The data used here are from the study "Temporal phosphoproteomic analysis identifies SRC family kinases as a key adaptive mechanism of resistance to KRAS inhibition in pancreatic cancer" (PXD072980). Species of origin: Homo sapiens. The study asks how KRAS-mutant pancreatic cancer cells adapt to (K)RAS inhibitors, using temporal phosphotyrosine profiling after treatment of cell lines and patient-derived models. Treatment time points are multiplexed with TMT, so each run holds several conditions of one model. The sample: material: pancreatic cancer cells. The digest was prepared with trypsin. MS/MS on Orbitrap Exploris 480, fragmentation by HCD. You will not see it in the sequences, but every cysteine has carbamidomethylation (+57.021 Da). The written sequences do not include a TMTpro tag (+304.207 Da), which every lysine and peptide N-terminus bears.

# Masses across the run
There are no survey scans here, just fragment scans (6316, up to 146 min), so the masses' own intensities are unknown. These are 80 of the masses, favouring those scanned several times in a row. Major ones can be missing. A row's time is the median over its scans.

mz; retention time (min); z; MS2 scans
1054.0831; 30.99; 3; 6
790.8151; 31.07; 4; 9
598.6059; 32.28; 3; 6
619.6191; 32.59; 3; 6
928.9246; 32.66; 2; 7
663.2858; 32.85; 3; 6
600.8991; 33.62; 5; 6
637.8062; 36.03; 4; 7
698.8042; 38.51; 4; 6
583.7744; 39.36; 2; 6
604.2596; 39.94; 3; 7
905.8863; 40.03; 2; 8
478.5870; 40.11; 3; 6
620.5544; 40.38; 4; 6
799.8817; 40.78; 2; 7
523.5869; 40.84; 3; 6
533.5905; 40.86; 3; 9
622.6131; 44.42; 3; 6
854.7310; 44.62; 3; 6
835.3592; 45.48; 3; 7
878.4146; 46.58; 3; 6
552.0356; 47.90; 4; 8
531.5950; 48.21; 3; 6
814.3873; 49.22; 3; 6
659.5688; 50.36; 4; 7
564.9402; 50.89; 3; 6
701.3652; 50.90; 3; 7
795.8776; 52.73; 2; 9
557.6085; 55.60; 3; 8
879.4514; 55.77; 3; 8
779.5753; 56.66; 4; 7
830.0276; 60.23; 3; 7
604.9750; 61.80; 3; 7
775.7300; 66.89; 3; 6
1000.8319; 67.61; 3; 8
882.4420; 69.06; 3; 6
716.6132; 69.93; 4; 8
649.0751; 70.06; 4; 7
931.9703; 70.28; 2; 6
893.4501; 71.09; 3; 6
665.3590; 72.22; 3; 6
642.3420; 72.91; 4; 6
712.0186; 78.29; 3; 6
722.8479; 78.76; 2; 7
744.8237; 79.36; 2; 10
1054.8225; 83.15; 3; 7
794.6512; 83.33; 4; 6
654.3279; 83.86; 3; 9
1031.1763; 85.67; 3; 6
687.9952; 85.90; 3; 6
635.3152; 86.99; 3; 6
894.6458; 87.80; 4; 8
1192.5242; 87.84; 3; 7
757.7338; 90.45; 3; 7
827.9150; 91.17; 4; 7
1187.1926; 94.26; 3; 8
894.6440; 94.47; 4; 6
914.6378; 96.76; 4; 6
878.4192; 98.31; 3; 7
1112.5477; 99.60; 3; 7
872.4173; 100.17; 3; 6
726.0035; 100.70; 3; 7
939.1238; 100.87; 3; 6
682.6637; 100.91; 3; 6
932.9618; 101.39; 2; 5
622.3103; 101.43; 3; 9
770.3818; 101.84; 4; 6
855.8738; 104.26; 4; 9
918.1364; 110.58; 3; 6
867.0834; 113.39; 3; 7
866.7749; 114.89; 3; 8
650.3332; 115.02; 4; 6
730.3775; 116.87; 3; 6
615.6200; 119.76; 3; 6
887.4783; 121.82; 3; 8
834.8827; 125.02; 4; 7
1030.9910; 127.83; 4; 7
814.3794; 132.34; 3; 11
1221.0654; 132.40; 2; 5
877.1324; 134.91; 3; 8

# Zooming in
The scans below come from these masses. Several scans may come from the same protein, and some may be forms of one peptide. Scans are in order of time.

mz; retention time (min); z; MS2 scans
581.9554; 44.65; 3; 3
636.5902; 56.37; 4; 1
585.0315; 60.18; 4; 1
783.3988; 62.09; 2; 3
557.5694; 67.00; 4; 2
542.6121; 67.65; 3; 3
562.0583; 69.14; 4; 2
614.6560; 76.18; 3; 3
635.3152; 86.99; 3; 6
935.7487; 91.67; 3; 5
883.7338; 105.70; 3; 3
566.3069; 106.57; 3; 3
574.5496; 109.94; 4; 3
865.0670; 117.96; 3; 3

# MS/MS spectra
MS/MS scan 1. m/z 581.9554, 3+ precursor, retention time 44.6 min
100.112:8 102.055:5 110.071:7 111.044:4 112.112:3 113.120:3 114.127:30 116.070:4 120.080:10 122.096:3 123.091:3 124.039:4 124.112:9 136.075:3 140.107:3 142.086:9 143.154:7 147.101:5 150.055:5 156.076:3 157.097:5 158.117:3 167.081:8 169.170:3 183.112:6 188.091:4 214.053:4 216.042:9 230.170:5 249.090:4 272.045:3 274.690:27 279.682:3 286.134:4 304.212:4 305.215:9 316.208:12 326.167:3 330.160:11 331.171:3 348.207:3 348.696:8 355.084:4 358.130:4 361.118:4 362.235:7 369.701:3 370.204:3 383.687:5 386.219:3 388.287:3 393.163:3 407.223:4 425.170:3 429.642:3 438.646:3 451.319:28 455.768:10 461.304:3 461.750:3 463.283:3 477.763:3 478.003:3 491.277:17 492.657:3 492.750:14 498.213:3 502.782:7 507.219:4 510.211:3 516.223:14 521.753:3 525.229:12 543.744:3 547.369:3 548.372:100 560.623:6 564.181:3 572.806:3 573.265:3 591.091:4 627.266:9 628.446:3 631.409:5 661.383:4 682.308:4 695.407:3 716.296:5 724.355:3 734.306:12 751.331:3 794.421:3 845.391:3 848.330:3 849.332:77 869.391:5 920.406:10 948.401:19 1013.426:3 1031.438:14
Proposed peptide: GEY[+79.9663]DVTM[+15.9949]PK [99%]
From: Neuroblast differentiation-associated protein AHNAK (AHNAK, Q09666)
Peaks accounted for:
- 548.372: y2
- 849.332: b4
- 451.319: y1
- 274.690: y2^2
- 948.401: b5
- 491.277: b2
- 1031.438: b6-H2O
- 316.208: y3-CH4SO^2
- 734.306: b3
- 920.406: a5
- 216.042: imm Y(ph)
- 305.215: intact tag
- 362.235: b1
- 560.623: parent-CH4SO^3
- 102.055: imm E
- 716.296: b3-H2O
- 631.409: y3-CH4SO
- 249.090: int TM[+15.9949]
- 695.407: y3
- 348.207: y3^2
- 136.075: imm Y
- 463.283: a2

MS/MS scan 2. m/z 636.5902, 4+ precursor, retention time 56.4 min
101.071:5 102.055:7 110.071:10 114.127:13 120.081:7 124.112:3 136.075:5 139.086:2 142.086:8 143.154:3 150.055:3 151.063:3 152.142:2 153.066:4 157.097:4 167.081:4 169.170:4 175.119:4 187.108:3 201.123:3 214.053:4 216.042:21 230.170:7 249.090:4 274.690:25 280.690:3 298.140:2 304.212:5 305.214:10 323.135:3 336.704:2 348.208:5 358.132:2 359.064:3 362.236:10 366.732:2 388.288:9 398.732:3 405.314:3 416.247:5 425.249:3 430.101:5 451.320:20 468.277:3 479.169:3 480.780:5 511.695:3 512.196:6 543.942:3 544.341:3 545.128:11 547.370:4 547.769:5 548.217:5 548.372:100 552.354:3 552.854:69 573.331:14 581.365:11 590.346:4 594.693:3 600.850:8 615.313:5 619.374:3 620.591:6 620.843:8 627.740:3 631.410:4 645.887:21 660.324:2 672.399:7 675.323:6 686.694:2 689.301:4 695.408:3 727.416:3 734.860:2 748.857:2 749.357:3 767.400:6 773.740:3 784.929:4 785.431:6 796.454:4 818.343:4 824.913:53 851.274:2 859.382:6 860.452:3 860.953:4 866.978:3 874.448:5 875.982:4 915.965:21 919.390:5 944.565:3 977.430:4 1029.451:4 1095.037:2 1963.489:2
Relative to scan 1, the neutral mass is about 799.49 Da heavier. Recurring here: scan 1's b1, y1, y2, y2^2, y3 and y3^2.
Proposed peptide: GPNVKGEY[+79.9663]DVTM[+15.9949]PK [99%]
From: Neuroblast differentiation-associated protein AHNAK (AHNAK, Q09666)
Peaks accounted for:
- 548.372: y2
- 552.854: b5^2
- 824.913: b9^2
- 274.690: y2^2
- 915.965: b11-H2O^2
- 216.042: imm Y(ph)
- 645.887: b7^2
- 451.320: y1
- 573.331: b3
- 581.365: b6^2
- 545.128: int GEY[+79.9663]D
- 362.236: b1
- 305.214: intact tag
- 620.843: parent-CH4SO^4 isotope
- 102.055: imm E
- 672.399: b4
- 620.591: parent-CH4SO^4
- 767.400: b8^2
- 874.448: b10^2
- 348.208: y3^2
- 136.075: imm Y
- 430.101: int GEY[+79.9663]
- 249.090: int TM[+15.9949]
- 631.410: y3-CH4SO
- 796.454: y4
- 619.374: int KGE
- 695.408: y3
- 398.732: y4^2
- 544.341: b5-NH3^2
- 201.123: int VT
- 359.064: int Y[+79.9663]D
- 366.732: y4-CH4SO^2

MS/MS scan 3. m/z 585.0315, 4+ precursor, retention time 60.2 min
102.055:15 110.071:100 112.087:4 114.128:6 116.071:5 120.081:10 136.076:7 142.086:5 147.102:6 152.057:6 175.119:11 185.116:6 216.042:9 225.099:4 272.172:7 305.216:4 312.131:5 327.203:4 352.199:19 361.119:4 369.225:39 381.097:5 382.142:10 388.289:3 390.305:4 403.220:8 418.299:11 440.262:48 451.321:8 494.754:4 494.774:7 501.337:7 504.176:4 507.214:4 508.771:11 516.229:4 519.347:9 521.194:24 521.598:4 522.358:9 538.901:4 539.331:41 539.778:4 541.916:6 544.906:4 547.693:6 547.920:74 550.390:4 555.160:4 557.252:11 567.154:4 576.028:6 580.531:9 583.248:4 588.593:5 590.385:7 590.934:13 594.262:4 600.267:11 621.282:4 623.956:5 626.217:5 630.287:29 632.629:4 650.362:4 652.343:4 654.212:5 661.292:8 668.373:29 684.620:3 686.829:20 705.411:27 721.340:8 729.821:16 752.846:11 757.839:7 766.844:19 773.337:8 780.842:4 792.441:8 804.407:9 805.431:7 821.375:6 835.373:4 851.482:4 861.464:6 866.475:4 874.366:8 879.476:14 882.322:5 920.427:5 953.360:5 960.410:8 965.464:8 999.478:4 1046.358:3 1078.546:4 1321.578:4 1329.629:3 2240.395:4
Proposed peptide: LTADSSHY[+79.9663]LCHEVAPPR [99%]
From: Non-receptor tyrosine-protein kinase TYK2 (TYK2, P29597)
Peaks accounted for:
- 110.071: imm H
- 440.262: y4
- 539.331: y5
- 369.225: y3
- 668.373: y6
- 630.287: b8^2
- 705.411: b4
- 686.829: b9^2
- 352.199: y3-NH3
- 766.844: b10^2
- 729.821: y11^2
- 102.055: imm E
- 879.476: b6
- 418.299: b1
- 600.267: b12^3
- 557.252: b11^3
- 175.119: y1
- 508.771: b7^2
- 519.347: b2
- 216.042: imm Y(ph)
- 580.531: parent-H2O^4
- 874.366: y14^2
- 661.292: y10^2
- 792.441: b5
- 773.337: y12^2
- 960.410: y16^2
- 403.220: y7^2
- 965.464: y8
- 272.172: y2
- 805.431: y7
- 590.385: b3
- 136.076: imm Y
- 501.337: b2-H2O
- 757.839: b10-H2O^2
- 185.116: y3^2
- 861.464: b6-H2O
- 381.097: int HY[+79.9663]
- 654.212: int HY[+79.9663]LC
- 312.131: int SSH
- 305.216: intact tag
- 1078.546: y9
- 544.906: y13^3
- 621.282: b8-H2O^2
- 390.305: a1
- 225.099: int SH
- 583.248: y14^3
- 835.373: b11^2
- 650.362: y6-H2O
- 1321.578: y10
- 555.160: int SSHY[+79.9663]
- 539.778: y9^2
- 112.087: imm R-NH3
- 851.482: a6

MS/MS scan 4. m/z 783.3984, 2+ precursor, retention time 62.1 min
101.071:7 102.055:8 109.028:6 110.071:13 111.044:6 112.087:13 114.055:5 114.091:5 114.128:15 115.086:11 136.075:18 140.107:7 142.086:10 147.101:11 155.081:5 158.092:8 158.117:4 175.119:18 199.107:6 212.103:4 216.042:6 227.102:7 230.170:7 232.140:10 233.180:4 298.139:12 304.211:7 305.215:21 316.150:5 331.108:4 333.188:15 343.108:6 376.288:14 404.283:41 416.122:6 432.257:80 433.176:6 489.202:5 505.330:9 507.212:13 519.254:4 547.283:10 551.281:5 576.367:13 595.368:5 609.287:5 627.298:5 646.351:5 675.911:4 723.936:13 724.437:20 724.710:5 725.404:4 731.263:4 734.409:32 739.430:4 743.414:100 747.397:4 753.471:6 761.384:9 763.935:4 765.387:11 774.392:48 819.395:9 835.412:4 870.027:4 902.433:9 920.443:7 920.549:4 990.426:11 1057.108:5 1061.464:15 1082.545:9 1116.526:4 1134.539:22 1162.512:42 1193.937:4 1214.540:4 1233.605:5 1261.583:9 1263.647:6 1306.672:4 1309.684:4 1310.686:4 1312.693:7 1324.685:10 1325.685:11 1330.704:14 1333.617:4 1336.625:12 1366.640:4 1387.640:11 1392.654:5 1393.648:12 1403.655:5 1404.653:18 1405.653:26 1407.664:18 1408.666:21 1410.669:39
Proposed peptide: VTAY[+79.9663]TVDVTGR [99%]
From: Neuroblast differentiation-associated protein AHNAK (AHNAK, Q09666)
Peaks accounted for:
- 432.257: y4
- 774.392: parent-H2O^2
- 1162.512: y10
- 404.283: b1
- 734.409: parent-H3PO4^2
- 1134.539: b7
- 305.215: intact tag
- 175.119: y1
- 136.075: imm Y
- 333.188: y3
- 1061.464: y9
- 376.288: a1
- 576.367: b3
- 112.087: imm R-NH3
- 298.139: int TVD-H2O
- 990.426: y8
- 547.283: y5
- 232.140: y2
- 902.433: b5-H2O
- 505.330: b2
- 819.395: b4
- 158.092: y1-NH3
- 920.443: b5
- 216.042: imm Y(ph)
- 416.122: int TAY[+79.9663]
- 1233.605: b8
- 646.351: y6
- 316.150: int TVD
- 747.397: y7
- 1116.526: b7-H2O

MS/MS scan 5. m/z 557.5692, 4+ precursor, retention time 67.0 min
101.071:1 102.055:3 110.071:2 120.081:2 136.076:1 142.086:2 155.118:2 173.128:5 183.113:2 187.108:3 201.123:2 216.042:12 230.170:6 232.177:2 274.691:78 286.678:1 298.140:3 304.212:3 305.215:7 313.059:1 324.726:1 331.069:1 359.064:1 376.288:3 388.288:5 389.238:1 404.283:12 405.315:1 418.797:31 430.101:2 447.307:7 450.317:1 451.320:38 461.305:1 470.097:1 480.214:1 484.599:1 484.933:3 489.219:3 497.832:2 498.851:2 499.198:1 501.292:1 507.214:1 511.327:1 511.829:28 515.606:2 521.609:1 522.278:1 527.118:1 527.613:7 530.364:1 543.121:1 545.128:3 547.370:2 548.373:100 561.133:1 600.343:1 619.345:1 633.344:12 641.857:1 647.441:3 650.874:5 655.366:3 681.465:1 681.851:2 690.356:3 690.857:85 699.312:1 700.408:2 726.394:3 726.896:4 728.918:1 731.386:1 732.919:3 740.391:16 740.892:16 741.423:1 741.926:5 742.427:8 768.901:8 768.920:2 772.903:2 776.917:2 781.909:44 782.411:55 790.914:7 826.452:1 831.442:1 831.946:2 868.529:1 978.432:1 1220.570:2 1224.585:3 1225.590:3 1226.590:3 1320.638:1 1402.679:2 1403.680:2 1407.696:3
Proposed peptide: VKGEY[+79.9663]DVTVPK [99%]
From: Neuroblast differentiation-associated protein AHNAK (AHNAK, Q09666)
Peaks accounted for:
- 548.373: y2
- 690.857: b6^2
- 274.691: y2^2
- 782.411: b8-H2O^2 isotope
- 781.909: b8-H2O^2
- 451.320: y1
- 418.797: b2^2
- 511.829: b4^2
- 740.892: b7^2 isotope
- 740.391: b7^2
- 633.344: b5^2
- 216.042: imm Y(ph)
- 404.283: b1
- 447.307: b3^2
- 790.914: b8^2
- 305.215: intact tag
- 173.128: int VT-CO
- 376.288: a1
- 545.128: int GEY[+79.9663]D
- 647.441: y3
- 102.055: imm E
- 831.946: b9-H2O^2 isotope
- 681.851: b6-H2O^2
- 183.113: int VT-H2O
- 201.123: int VT
- 430.101: int GEY[+79.9663]
- 831.442: b9-H2O^2
- 530.364: y2-H2O
- 331.069: int Y[+79.9663]D-CO
- 136.076: imm Y
- 731.386: b7-H2O^2
- 359.064: int Y[+79.9663]D

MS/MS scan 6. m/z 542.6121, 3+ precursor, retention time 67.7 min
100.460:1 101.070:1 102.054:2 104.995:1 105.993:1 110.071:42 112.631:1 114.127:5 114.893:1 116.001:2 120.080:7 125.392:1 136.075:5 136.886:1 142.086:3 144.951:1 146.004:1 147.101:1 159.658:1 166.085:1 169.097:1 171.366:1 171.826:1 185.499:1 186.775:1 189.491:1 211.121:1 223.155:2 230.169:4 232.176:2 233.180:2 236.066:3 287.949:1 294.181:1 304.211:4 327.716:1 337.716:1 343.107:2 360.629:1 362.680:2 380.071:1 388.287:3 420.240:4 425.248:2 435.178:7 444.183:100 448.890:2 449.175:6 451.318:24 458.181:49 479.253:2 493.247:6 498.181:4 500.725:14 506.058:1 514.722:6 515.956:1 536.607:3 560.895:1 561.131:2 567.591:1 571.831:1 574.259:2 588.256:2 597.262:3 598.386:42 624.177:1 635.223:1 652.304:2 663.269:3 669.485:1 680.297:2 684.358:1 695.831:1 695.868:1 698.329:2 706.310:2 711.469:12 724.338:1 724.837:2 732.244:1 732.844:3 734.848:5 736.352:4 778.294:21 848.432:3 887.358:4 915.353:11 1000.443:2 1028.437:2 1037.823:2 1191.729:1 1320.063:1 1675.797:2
Proposed peptide: DY[+79.9663]DHLFK [99%]
From: Ras-related protein Rab-35 (RAB35, Q15286)
Peaks accounted for:
- 458.181: b4^2
- 598.386: y2
- 110.071: imm H
- 451.318: y1
- 778.294: b3
- 711.469: y3
- 915.353: b4
- 120.080: imm F
- 514.722: b5^2
- 449.175: b4-H2O^2
- 136.075: imm Y
- 420.240: b1
- 887.358: a4
- 663.269: b2
- 536.607: parent-H2O^3
- 1028.437: b5
- 588.256: b6^2
- 1000.443: a5

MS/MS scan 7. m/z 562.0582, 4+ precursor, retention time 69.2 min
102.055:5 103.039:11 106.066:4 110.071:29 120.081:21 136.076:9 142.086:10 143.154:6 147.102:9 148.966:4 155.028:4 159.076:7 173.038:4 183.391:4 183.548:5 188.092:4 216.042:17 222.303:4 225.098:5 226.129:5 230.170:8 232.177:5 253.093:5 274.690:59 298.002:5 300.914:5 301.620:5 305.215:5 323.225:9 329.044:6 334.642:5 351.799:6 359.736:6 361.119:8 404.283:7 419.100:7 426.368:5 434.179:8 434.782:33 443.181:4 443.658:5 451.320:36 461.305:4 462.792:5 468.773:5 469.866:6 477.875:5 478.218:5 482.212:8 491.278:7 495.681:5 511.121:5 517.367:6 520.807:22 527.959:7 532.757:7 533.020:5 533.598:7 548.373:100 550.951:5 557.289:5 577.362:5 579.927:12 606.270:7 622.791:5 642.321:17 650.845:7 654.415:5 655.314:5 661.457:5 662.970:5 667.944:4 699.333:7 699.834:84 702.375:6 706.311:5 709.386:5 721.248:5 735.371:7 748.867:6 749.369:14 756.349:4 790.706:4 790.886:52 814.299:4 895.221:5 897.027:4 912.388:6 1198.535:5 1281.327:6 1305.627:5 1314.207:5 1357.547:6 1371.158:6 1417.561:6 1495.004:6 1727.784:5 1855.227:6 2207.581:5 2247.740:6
Proposed peptide: MKGDY[+79.9663]DVTVPK [99%]
From: Neuroblast differentiation-associated protein AHNAK (AHNAK, Q09666)
Peaks accounted for:
- 548.373: y2
- 699.834: b6^2
- 274.690: y2^2
- 790.886: b8-H2O^2
- 451.320: y1
- 434.782: b2^2
- 520.807: b4^2
- 642.321: b5^2
- 216.042: imm Y(ph)
- 749.369: b7^2
- 136.076: imm Y
- 305.215: intact tag

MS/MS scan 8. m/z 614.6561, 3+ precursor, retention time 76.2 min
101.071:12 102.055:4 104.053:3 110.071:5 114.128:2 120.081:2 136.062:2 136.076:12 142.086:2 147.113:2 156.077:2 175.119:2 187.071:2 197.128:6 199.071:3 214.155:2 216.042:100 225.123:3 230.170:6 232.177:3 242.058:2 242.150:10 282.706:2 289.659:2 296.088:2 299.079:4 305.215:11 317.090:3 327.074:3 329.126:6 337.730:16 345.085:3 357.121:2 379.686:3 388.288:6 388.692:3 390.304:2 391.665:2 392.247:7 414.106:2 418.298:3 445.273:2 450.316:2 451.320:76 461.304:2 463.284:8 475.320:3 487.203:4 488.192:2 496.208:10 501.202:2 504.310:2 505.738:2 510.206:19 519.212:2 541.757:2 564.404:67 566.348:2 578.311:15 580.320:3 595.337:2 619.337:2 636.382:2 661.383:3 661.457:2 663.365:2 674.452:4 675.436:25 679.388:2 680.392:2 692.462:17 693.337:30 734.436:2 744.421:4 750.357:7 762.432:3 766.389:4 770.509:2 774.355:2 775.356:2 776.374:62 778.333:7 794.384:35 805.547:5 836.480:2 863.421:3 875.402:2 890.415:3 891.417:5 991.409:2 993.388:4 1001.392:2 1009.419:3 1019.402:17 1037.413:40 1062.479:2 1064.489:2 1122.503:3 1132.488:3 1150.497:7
Proposed peptide: SADDTY[+79.9663]LQLK [99%]
From: Pleckstrin homology domain-containing family A member 7 (PLEKHA7, Q6IQ23)
Peaks accounted for:
- 216.042: imm Y(ph)
- 451.320: y1
- 564.404: y2
- 776.374: b5-H2O
- 1037.413: b6
- 794.384: b5
- 693.337: b4
- 675.436: y3-NH3
- 1019.402: b6-H2O
- 692.462: y3
- 578.311: b3
- 101.071: imm Q
- 136.076: imm Y
- 305.215: intact tag
- 242.150: int LQ
- 463.284: b2
- 1150.497: b7
- 392.247: b1
- 329.126: int Y[+79.9663]L-CO
- 805.547: y4
- 766.389: a5
- 674.452: y3-H2O
- 327.074: int TY[+79.9663]-H2O
- 317.090: int TY[+79.9663]-CO
- 1122.503: a7
- 1009.419: a6
- 345.085: int TY[+79.9663]
- 1132.488: b7-H2O
- 187.071: int AD
- 445.273: b2-H2O
- 214.155: int LQ-CO
- 357.121: int Y[+79.9663]L
- 282.706: y2^2

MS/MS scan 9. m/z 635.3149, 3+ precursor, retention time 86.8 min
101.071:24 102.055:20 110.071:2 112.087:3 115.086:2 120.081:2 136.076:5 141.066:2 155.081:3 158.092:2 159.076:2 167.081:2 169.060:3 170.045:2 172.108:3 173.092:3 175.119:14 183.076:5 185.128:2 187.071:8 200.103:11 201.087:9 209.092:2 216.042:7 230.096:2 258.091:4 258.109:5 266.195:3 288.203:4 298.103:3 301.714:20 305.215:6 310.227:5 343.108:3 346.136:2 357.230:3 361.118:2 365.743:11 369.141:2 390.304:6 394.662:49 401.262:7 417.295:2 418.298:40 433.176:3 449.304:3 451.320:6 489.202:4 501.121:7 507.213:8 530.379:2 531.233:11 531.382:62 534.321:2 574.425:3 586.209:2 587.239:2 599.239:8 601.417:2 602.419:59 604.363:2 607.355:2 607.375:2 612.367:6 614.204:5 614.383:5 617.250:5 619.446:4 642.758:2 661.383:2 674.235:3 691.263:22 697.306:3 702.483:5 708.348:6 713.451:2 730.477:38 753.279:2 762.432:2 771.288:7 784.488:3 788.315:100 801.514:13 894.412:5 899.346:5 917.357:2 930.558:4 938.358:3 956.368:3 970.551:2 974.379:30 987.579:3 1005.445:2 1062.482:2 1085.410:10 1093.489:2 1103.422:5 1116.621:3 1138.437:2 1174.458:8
Proposed peptide: LLAQAEGEPCY[+79.9663]IR [99%]
From: Non-receptor tyrosine-protein kinase TYK2 (TYK2, P29597)
Peaks accounted for:
- 788.315: y5
- 531.382: b2
- 602.419: b3
- 394.662: y5^2
- 418.298: b1
- 730.477: b4
- 974.379: y7
- 101.071: imm Q
- 691.263: y4
- 102.055: imm E
- 175.119: y1
- 801.514: b5
- 200.103: int AQ
- 531.233: y3
- 1085.410: y8-H2O
- 201.087: int AE
- 1174.458: y9
- 187.071: int EG
- 216.042: imm Y(ph)
- 501.121: int PCY[+79.9663]
- 771.288: y5-NH3
- 390.304: a1
- 305.215: intact tag
- 899.346: y6-H2O
- 258.109: int AEG
- 614.204: int PCY[+79.9663]I
- 136.076: imm Y
- 702.483: a4
- 1103.422: y8
- 183.076: int AE-H2O
- 288.203: y2
- 258.091: int PC
- 930.558: b6
- 987.579: b7
- 112.087: imm R-NH3
- 169.060: int EG-H2O
- 1116.621: b8
- 574.425: a3
- 956.368: y7-H2O
- 172.108: int AQ-CO
- 784.488: b5-NH3
- 674.235: y4-NH3
- 173.092: int AE-CO
- 230.096: int PC-CO
- 917.357: y6
- 346.136: y4^2
- 159.076: int EG-CO
- 713.451: b4-NH3
- 642.758: y10-H2O^2
- 185.128: int LA
- 158.092: y1-NH3
- 970.551: b7-NH3

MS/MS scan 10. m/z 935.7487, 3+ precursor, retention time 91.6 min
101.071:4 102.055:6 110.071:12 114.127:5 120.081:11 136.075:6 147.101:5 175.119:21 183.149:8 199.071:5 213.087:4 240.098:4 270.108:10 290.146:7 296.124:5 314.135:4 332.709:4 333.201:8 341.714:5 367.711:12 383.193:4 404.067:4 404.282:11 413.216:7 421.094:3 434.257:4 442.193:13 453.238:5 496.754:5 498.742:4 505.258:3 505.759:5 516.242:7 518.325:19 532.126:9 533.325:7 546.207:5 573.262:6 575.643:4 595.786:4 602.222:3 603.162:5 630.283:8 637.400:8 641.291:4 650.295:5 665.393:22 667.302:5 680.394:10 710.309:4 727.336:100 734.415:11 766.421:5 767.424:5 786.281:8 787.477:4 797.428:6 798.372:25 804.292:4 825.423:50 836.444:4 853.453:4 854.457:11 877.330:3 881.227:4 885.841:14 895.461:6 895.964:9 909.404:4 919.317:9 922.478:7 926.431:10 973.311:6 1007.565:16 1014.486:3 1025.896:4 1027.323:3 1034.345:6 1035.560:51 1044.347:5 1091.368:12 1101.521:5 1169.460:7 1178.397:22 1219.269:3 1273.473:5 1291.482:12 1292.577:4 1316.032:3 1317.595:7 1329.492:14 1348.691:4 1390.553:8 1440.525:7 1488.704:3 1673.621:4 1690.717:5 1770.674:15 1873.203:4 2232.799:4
Proposed peptide: VNFCPLPSEQCY[+79.9663]QAPGGPEDR [99%]
From: Thyroid receptor-interacting protein 6 (TRIP6, Q15654)
Peaks accounted for:
- 727.336: y7
- 1035.560: b6
- 825.423: b4
- 798.372: y8
- 665.393: b3
- 175.119: y1
- 518.325: b2
- 1007.565: a6
- 1770.674: y15
- 1329.492: y11
- 885.841: y15^2
- 442.193: int PSEQ
- 404.282: b1
- 120.081: imm F
- 926.431: y9
- 532.126: int QCY[+79.9663]
- 637.400: a3
- 630.283: y6
- 516.242: y4
- 922.478: b5
- 1169.460: y10
- 1440.525: y12-NH3
- 290.146: y2
- 102.055: imm E
- 573.262: y5
- 136.075: imm Y
- 797.428: a4
- 296.124: int PSE-H2O
- 603.162: int CY[+79.9663]QA
- 1673.621: y14
- 101.071: imm Q
- 314.135: int PSE
- 710.309: y7-NH3
- 404.067: int CY[+79.9663]
- 909.404: y9-NH3
- 1348.691: b9
- 877.330: y15-NH3^2
- 602.222: int PSEQC

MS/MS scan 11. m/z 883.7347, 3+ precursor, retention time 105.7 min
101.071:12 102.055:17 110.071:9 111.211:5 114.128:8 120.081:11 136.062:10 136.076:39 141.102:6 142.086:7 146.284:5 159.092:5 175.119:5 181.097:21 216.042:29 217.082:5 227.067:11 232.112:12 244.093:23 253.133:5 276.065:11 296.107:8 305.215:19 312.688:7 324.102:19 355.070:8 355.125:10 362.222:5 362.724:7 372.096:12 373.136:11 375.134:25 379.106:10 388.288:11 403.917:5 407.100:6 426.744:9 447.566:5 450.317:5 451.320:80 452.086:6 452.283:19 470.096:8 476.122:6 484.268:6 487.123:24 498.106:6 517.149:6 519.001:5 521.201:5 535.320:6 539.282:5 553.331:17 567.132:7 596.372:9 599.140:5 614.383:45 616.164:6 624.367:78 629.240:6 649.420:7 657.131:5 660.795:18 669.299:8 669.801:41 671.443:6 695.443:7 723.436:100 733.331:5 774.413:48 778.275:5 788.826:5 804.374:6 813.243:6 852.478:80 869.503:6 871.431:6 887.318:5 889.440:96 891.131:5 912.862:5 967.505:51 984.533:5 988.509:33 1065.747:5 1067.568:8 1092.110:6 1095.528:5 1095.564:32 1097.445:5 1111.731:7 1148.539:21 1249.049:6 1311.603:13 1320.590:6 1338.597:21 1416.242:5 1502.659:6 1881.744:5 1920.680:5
Proposed peptide: FTAVEDQY[+79.9663]YCVDCYK [99%]
From: Four and a half LIM domains protein 1 (FHL1, Q13642)
Peaks accounted for:
- 723.436: b4
- 889.440: y4
- 852.478: b5
- 451.320: y1
- 624.367: b3
- 967.505: b6
- 774.413: y3
- 614.383: y2
- 136.076: imm Y
- 988.509: y5
- 1095.564: b7
- 216.042: imm Y(ph)
- 375.134: int CVD
- 487.123: int DQY[+79.9663]
- 244.093: int DQ
- 1338.597: b8
- 1148.539: y6
- 305.215: intact tag
- 324.102: int YC
- 452.283: b1
- 553.331: b2
- 102.055: imm E
- 1311.603: y7
- 101.071: imm Q
- 372.096: int QY[+79.9663]
- 120.081: imm F
- 276.065: int DC
- 373.136: int EDQ
- 355.125: int EDQ-H2O
- 379.106: int Y[+79.9663]Y-CO
- 596.372: a3
- 1067.568: a7
- 296.107: int YC-CO
- 567.132: int Y[+79.9663]YC
- 695.443: a4
- 871.431: y4-H2O
- 616.164: int EDQY[+79.9663]
- 1320.590: b8-H2O
- 535.320: b2-H2O
- 407.100: int Y[+79.9663]Y

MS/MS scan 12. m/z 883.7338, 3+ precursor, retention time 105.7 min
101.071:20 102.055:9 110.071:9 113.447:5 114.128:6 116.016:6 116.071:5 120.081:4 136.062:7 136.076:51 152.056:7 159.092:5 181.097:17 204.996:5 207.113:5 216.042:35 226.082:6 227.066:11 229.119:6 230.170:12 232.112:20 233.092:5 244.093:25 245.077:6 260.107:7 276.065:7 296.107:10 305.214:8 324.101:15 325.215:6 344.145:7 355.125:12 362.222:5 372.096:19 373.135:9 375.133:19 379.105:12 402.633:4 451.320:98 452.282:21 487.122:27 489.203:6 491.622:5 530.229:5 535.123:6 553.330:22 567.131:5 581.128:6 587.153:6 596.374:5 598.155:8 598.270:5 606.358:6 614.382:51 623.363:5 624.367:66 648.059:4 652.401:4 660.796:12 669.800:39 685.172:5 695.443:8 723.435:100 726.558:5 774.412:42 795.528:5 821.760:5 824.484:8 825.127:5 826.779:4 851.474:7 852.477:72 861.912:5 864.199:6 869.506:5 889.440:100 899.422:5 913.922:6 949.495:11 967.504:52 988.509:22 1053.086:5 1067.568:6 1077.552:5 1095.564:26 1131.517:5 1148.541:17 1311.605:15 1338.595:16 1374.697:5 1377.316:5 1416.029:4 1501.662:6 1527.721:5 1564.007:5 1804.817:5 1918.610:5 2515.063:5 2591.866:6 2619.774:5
The same precursor as scan 11 and at about the same time. Recurring here: that scan's b8, y1, y2, y3, y4, y5, y6 and y7.
Proposed peptide: FTAVEDQY[+79.9663]YCVDCYK [99%]
From: Four and a half LIM domains protein 1 (FHL1, Q13642)
Peaks accounted for:
- 723.435: b4
- 889.440: y4
- 451.320: y1
- 852.477: b5
- 624.367: b3
- 967.504: b6
- 136.076: imm Y
- 614.382: y2
- 774.412: y3
- 216.042: imm Y(ph)
- 487.122: int DQY[+79.9663]
- 1095.564: b7
- 244.093: int DQ
- 553.330: b2
- 988.509: y5
- 452.282: b1
- 232.112: int CV-CO
- 101.071: imm Q
- 372.096: int QY[+79.9663]
- 375.133: int CVD
- 1148.541: y6
- 1338.595: b8
- 1311.605: y7
- 324.101: int YC
- 355.125: int EDQ-H2O
- 949.495: b6-H2O
- 227.066: int ED-H2O
- 296.107: int YC-CO
- 373.135: int EDQ
- 102.055: imm E
- 824.484: a5
- 305.214: intact tag
- 695.443: a4
- 260.107: int CV
- 344.145: int VED
- 276.065: int DC
- 606.358: b3-H2O
- 1501.662: b9
- 1067.568: a7
- 245.077: int ED
- 229.119: int VE
- 596.374: a3
- 1131.517: y6-NH3
- 567.131: int Y[+79.9663]YC
- 1077.552: b7-H2O
- 120.081: imm F

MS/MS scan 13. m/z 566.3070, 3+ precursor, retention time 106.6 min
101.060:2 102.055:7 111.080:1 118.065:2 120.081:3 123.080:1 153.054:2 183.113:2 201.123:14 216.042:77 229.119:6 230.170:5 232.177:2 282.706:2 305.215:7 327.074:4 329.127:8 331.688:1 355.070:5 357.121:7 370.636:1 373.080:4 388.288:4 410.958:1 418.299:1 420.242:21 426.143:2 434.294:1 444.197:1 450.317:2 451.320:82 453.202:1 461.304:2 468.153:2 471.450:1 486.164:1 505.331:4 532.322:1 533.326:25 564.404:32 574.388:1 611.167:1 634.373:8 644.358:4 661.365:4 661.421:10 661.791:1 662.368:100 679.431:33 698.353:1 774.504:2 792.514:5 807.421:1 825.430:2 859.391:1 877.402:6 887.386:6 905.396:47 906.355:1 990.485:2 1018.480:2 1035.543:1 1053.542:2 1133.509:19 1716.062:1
Proposed peptide: DLEY[+79.9663]LDLK [99%]
From: Pleckstrin homology domain-containing family A member 7 (PLEKHA7, Q6IQ23)
Peaks accounted for:
- 662.368: b3
- 451.320: y1
- 216.042: imm Y(ph)
- 905.396: b4
- 679.431: y3
- 564.404: y2
- 533.326: b2
- 420.242: b1
- 1133.509: b6
- 201.123: int LD-CO
- 661.421: y3-H2O
- 634.373: a3
- 329.127: int Y[+79.9663]L-CO
- 102.055: imm E
- 357.121: int Y[+79.9663]L
- 305.215: intact tag
- 877.402: a4
- 887.386: b4-H2O
- 229.119: int LD
- 792.514: y4
- 355.070: int EY[+79.9663]-H2O
- 644.358: b3-H2O
- 505.331: a2
- 373.080: int EY[+79.9663]
- 1018.480: b5
- 282.706: y2^2
- 990.485: a5
- 468.153: int LEY[+79.9663]-H2O
- 774.504: y4-H2O
- 434.294: y1-NH3
- 1035.543: y5
- 486.164: int LEY[+79.9663]

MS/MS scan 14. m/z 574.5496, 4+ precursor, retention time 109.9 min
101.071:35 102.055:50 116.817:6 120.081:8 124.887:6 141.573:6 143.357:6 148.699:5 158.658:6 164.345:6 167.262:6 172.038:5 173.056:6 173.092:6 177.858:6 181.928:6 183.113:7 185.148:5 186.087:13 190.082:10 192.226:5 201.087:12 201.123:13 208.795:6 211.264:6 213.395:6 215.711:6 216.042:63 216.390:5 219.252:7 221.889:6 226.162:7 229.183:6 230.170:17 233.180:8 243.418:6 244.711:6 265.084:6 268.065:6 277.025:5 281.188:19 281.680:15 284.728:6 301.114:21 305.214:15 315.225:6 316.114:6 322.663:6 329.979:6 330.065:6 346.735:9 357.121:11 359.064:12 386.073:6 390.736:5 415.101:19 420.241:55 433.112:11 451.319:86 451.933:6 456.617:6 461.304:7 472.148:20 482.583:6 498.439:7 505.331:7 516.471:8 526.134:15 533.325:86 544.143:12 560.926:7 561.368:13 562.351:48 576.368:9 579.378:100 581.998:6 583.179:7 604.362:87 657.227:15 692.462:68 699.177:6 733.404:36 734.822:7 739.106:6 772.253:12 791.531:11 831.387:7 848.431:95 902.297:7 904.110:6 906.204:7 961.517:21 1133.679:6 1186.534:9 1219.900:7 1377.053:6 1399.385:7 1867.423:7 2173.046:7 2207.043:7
Proposed peptide: DLAEDLY[+79.9663]DGQVLQK [99%]
From: Alpha-parvin (PARVA, Q9NVD7)
Peaks accounted for:
- 579.378: y2
- 848.431: b5
- 604.362: b3
- 533.325: b2
- 451.319: y1
- 692.462: y3
- 216.042: imm Y(ph)
- 420.241: b1
- 102.055: imm E
- 562.351: y2-NH3
- 733.404: b4
- 101.071: imm Q
- 961.517: b6
- 301.114: int DGQ
- 472.148: int DLY[+79.9663]
- 305.214: intact tag
- 281.680: y2-NH3^2
- 561.368: y2-H2O
- 186.087: int GQ
- 201.087: int AE
- 359.064: int Y[+79.9663]D
- 544.143: int Y[+79.9663]DGQ
- 791.531: y4
- 357.121: int LY[+79.9663]
- 576.368: a3
- 346.735: y3^2
- 1186.534: b7-H2O
- 505.331: a2
- 226.162: y1^2
- 173.092: int AE-CO
- 316.114: int AED
- 173.056: int DG

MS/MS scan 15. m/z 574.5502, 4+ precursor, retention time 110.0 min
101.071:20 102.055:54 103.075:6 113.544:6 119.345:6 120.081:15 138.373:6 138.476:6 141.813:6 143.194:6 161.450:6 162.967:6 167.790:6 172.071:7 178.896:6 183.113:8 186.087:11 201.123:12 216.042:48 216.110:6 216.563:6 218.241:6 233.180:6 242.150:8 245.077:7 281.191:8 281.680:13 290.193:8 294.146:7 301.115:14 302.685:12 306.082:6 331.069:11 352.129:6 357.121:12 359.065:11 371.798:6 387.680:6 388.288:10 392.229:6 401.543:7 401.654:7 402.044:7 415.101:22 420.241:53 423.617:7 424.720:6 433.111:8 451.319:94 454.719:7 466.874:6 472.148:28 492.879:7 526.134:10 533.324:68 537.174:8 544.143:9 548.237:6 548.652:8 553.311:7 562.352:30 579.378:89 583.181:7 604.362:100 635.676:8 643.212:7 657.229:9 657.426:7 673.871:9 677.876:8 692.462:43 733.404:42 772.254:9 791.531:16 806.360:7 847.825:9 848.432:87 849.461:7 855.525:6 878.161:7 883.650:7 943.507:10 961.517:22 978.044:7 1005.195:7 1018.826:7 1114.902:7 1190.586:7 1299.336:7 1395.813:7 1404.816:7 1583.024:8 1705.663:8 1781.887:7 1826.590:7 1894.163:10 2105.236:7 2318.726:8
The same precursor as scan 14 and at about the same time. The peaks in common include scan 14's b3, b4, b5, b6, y1, y2, y3 and y4.
Proposed peptide: DLAEDLY[+79.9663]DGQVLQK [99%]
From: Alpha-parvin (PARVA, Q9NVD7)
Peaks accounted for:
- 604.362: b3
- 451.319: y1
- 579.378: y2
- 848.432: b5
- 533.324: b2
- 102.055: imm E
- 420.241: b1
- 216.042: imm Y(ph)
- 692.462: y3
- 733.404: b4
- 562.352: y2-NH3
- 472.148: int DLY[+79.9663]
- 961.517: b6
- 101.071: imm Q
- 791.531: y4
- 301.115: int DGQ
- 281.680: y2-NH3^2
- 357.121: int LY[+79.9663]
- 186.087: int GQ
- 359.065: int Y[+79.9663]D
- 331.069: int Y[+79.9663]D-CO
- 943.507: b6-H2O
- 544.143: int Y[+79.9663]DGQ
- 242.150: int LQ
- 290.193: y2^2
- 245.077: int ED

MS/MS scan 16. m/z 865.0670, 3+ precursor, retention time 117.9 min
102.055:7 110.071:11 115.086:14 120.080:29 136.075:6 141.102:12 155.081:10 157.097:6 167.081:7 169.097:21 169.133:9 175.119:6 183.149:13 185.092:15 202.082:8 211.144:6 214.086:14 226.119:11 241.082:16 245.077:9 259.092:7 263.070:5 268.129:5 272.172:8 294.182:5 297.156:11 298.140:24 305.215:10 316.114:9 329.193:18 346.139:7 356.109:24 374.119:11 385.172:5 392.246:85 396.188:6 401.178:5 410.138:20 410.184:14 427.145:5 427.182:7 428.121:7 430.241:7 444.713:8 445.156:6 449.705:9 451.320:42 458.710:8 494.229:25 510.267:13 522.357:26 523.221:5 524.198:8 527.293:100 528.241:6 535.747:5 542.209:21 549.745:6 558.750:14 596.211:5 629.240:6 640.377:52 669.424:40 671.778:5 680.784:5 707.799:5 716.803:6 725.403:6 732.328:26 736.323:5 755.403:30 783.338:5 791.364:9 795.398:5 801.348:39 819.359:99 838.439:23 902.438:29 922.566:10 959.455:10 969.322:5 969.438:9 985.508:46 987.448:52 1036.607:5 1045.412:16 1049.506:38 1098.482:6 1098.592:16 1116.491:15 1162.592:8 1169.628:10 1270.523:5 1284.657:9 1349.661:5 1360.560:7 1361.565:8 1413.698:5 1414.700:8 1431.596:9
Proposed peptide: SPY[+79.9663]SPAEEDALFM[+15.9949]DLPTGPR [99%]
From: Pleckstrin homology domain-containing family A member 7 (PLEKHA7, Q6IQ23)
Peaks accounted for:
- 527.293: y5
- 819.359: b4
- 392.246: b1
- 640.377: y6
- 987.448: b6
- 985.508: y9-CH4SO
- 801.348: b4-H2O
- 1049.506: y9
- 755.403: y7
- 120.080: imm F
- 902.438: y8
- 732.328: b3
- 356.109: int EED-H2O
- 298.140: int PAE
- 838.439: y8-CH4SO
- 542.209: int PAEED
- 169.097: int PA
- 410.138: int FM[+15.9949]D
- 329.193: y3
- 1098.592: y10-CH4SO
- 241.082: int EE-H2O
- 185.092: int SP
- 1116.491: b7
- 510.267: y5-NH3
- 183.149: int LP-CO
- 141.102: int PA-CO
- 374.119: int EED
- 155.081: int GP
- 305.215: intact tag
- 1169.628: y11-CH4SO
- 959.455: a6
- 316.114: int EDA
- 245.077: int ED
- 791.364: a4
- 1284.657: y12-CH4SO
- 969.438: b6-H2O
- 1431.596: b10
- 1361.565: b9 isotope
- 1162.592: y10
- 272.172: y2
- 1414.700: y13-CH4SO isotope
- 259.092: int EE
- 102.055: imm E
- 427.182: int PAEE
- 167.081: int SP-H2O
- 428.121: int PY[+79.9663]S
- 1360.560: b9
- 430.241: y4
- 445.156: int AEED
- 175.119: y1
- 136.075: imm Y
- 157.097: int SP-CO
- 1098.482: b7-H2O
- 211.144: int LP
- 596.211: int PY[+79.9663]SPA
- 523.221: int LFM[+15.9949]D
- 1413.698: y13-CH4SO
- 385.172: int SPAE
- 263.070: int M[+15.9949]D

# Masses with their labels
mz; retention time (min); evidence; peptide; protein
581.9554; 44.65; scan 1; GEY[+79.9663]DVTM[+15.9949]PK; AHNAK
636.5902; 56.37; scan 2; GPNVKGEY[+79.9663]DVTM[+15.9949]PK; AHNAK
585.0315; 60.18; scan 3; LTADSSHY[+79.9663]LCHEVAPPR; TYK2
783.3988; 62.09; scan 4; VTAY[+79.9663]TVDVTGR; AHNAK
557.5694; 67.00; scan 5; VKGEY[+79.9663]DVTVPK; AHNAK
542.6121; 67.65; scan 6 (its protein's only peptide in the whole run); DY[+79.9663]DHLFK; RAB35 (rests on one peptide)
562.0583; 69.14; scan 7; MKGDY[+79.9663]DVTVPK; AHNAK
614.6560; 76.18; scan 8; SADDTY[+79.9663]LQLK; PLEKHA7
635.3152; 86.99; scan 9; LLAQAEGEPCY[+79.9663]IR; TYK2
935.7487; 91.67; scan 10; VNFCPLPSEQCY[+79.9663]QAPGGPEDR; TRIP6
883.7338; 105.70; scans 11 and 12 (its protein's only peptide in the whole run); FTAVEDQY[+79.9663]YCVDCYK; FHL1 (rests on one peptide)
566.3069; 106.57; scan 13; DLEY[+79.9663]LDLK; PLEKHA7
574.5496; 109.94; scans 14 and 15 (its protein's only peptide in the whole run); DLAEDLY[+79.9663]DGQVLQK; PARVA (rests on one peptide)
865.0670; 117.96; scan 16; SPY[+79.9663]SPAEEDALFM[+15.9949]DLPTGPR; PLEKHA7

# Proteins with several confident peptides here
- Scans 1, 2, 4, 5 and 7: 5 peptides of Neuroblast differentiation-associated protein AHNAK (AHNAK, Q09666). These scans cover residues 157-167, 711-721, 829-842 and 1465-1475 of its 5890 residues.
- Scans 3 and 9: 2 peptides of Non-receptor tyrosine-protein kinase TYK2 (TYK2, P29597). These scans cover residues 282-294 and 426-442 of its 1187 residues.
- Scans 8, 13 and 16: 3 peptides of Pleckstrin homology domain-containing family A member 7 (PLEKHA7, Q6IQ23). These scans cover residues 363-382, 651-660 and 662-669 of its 1121 residues.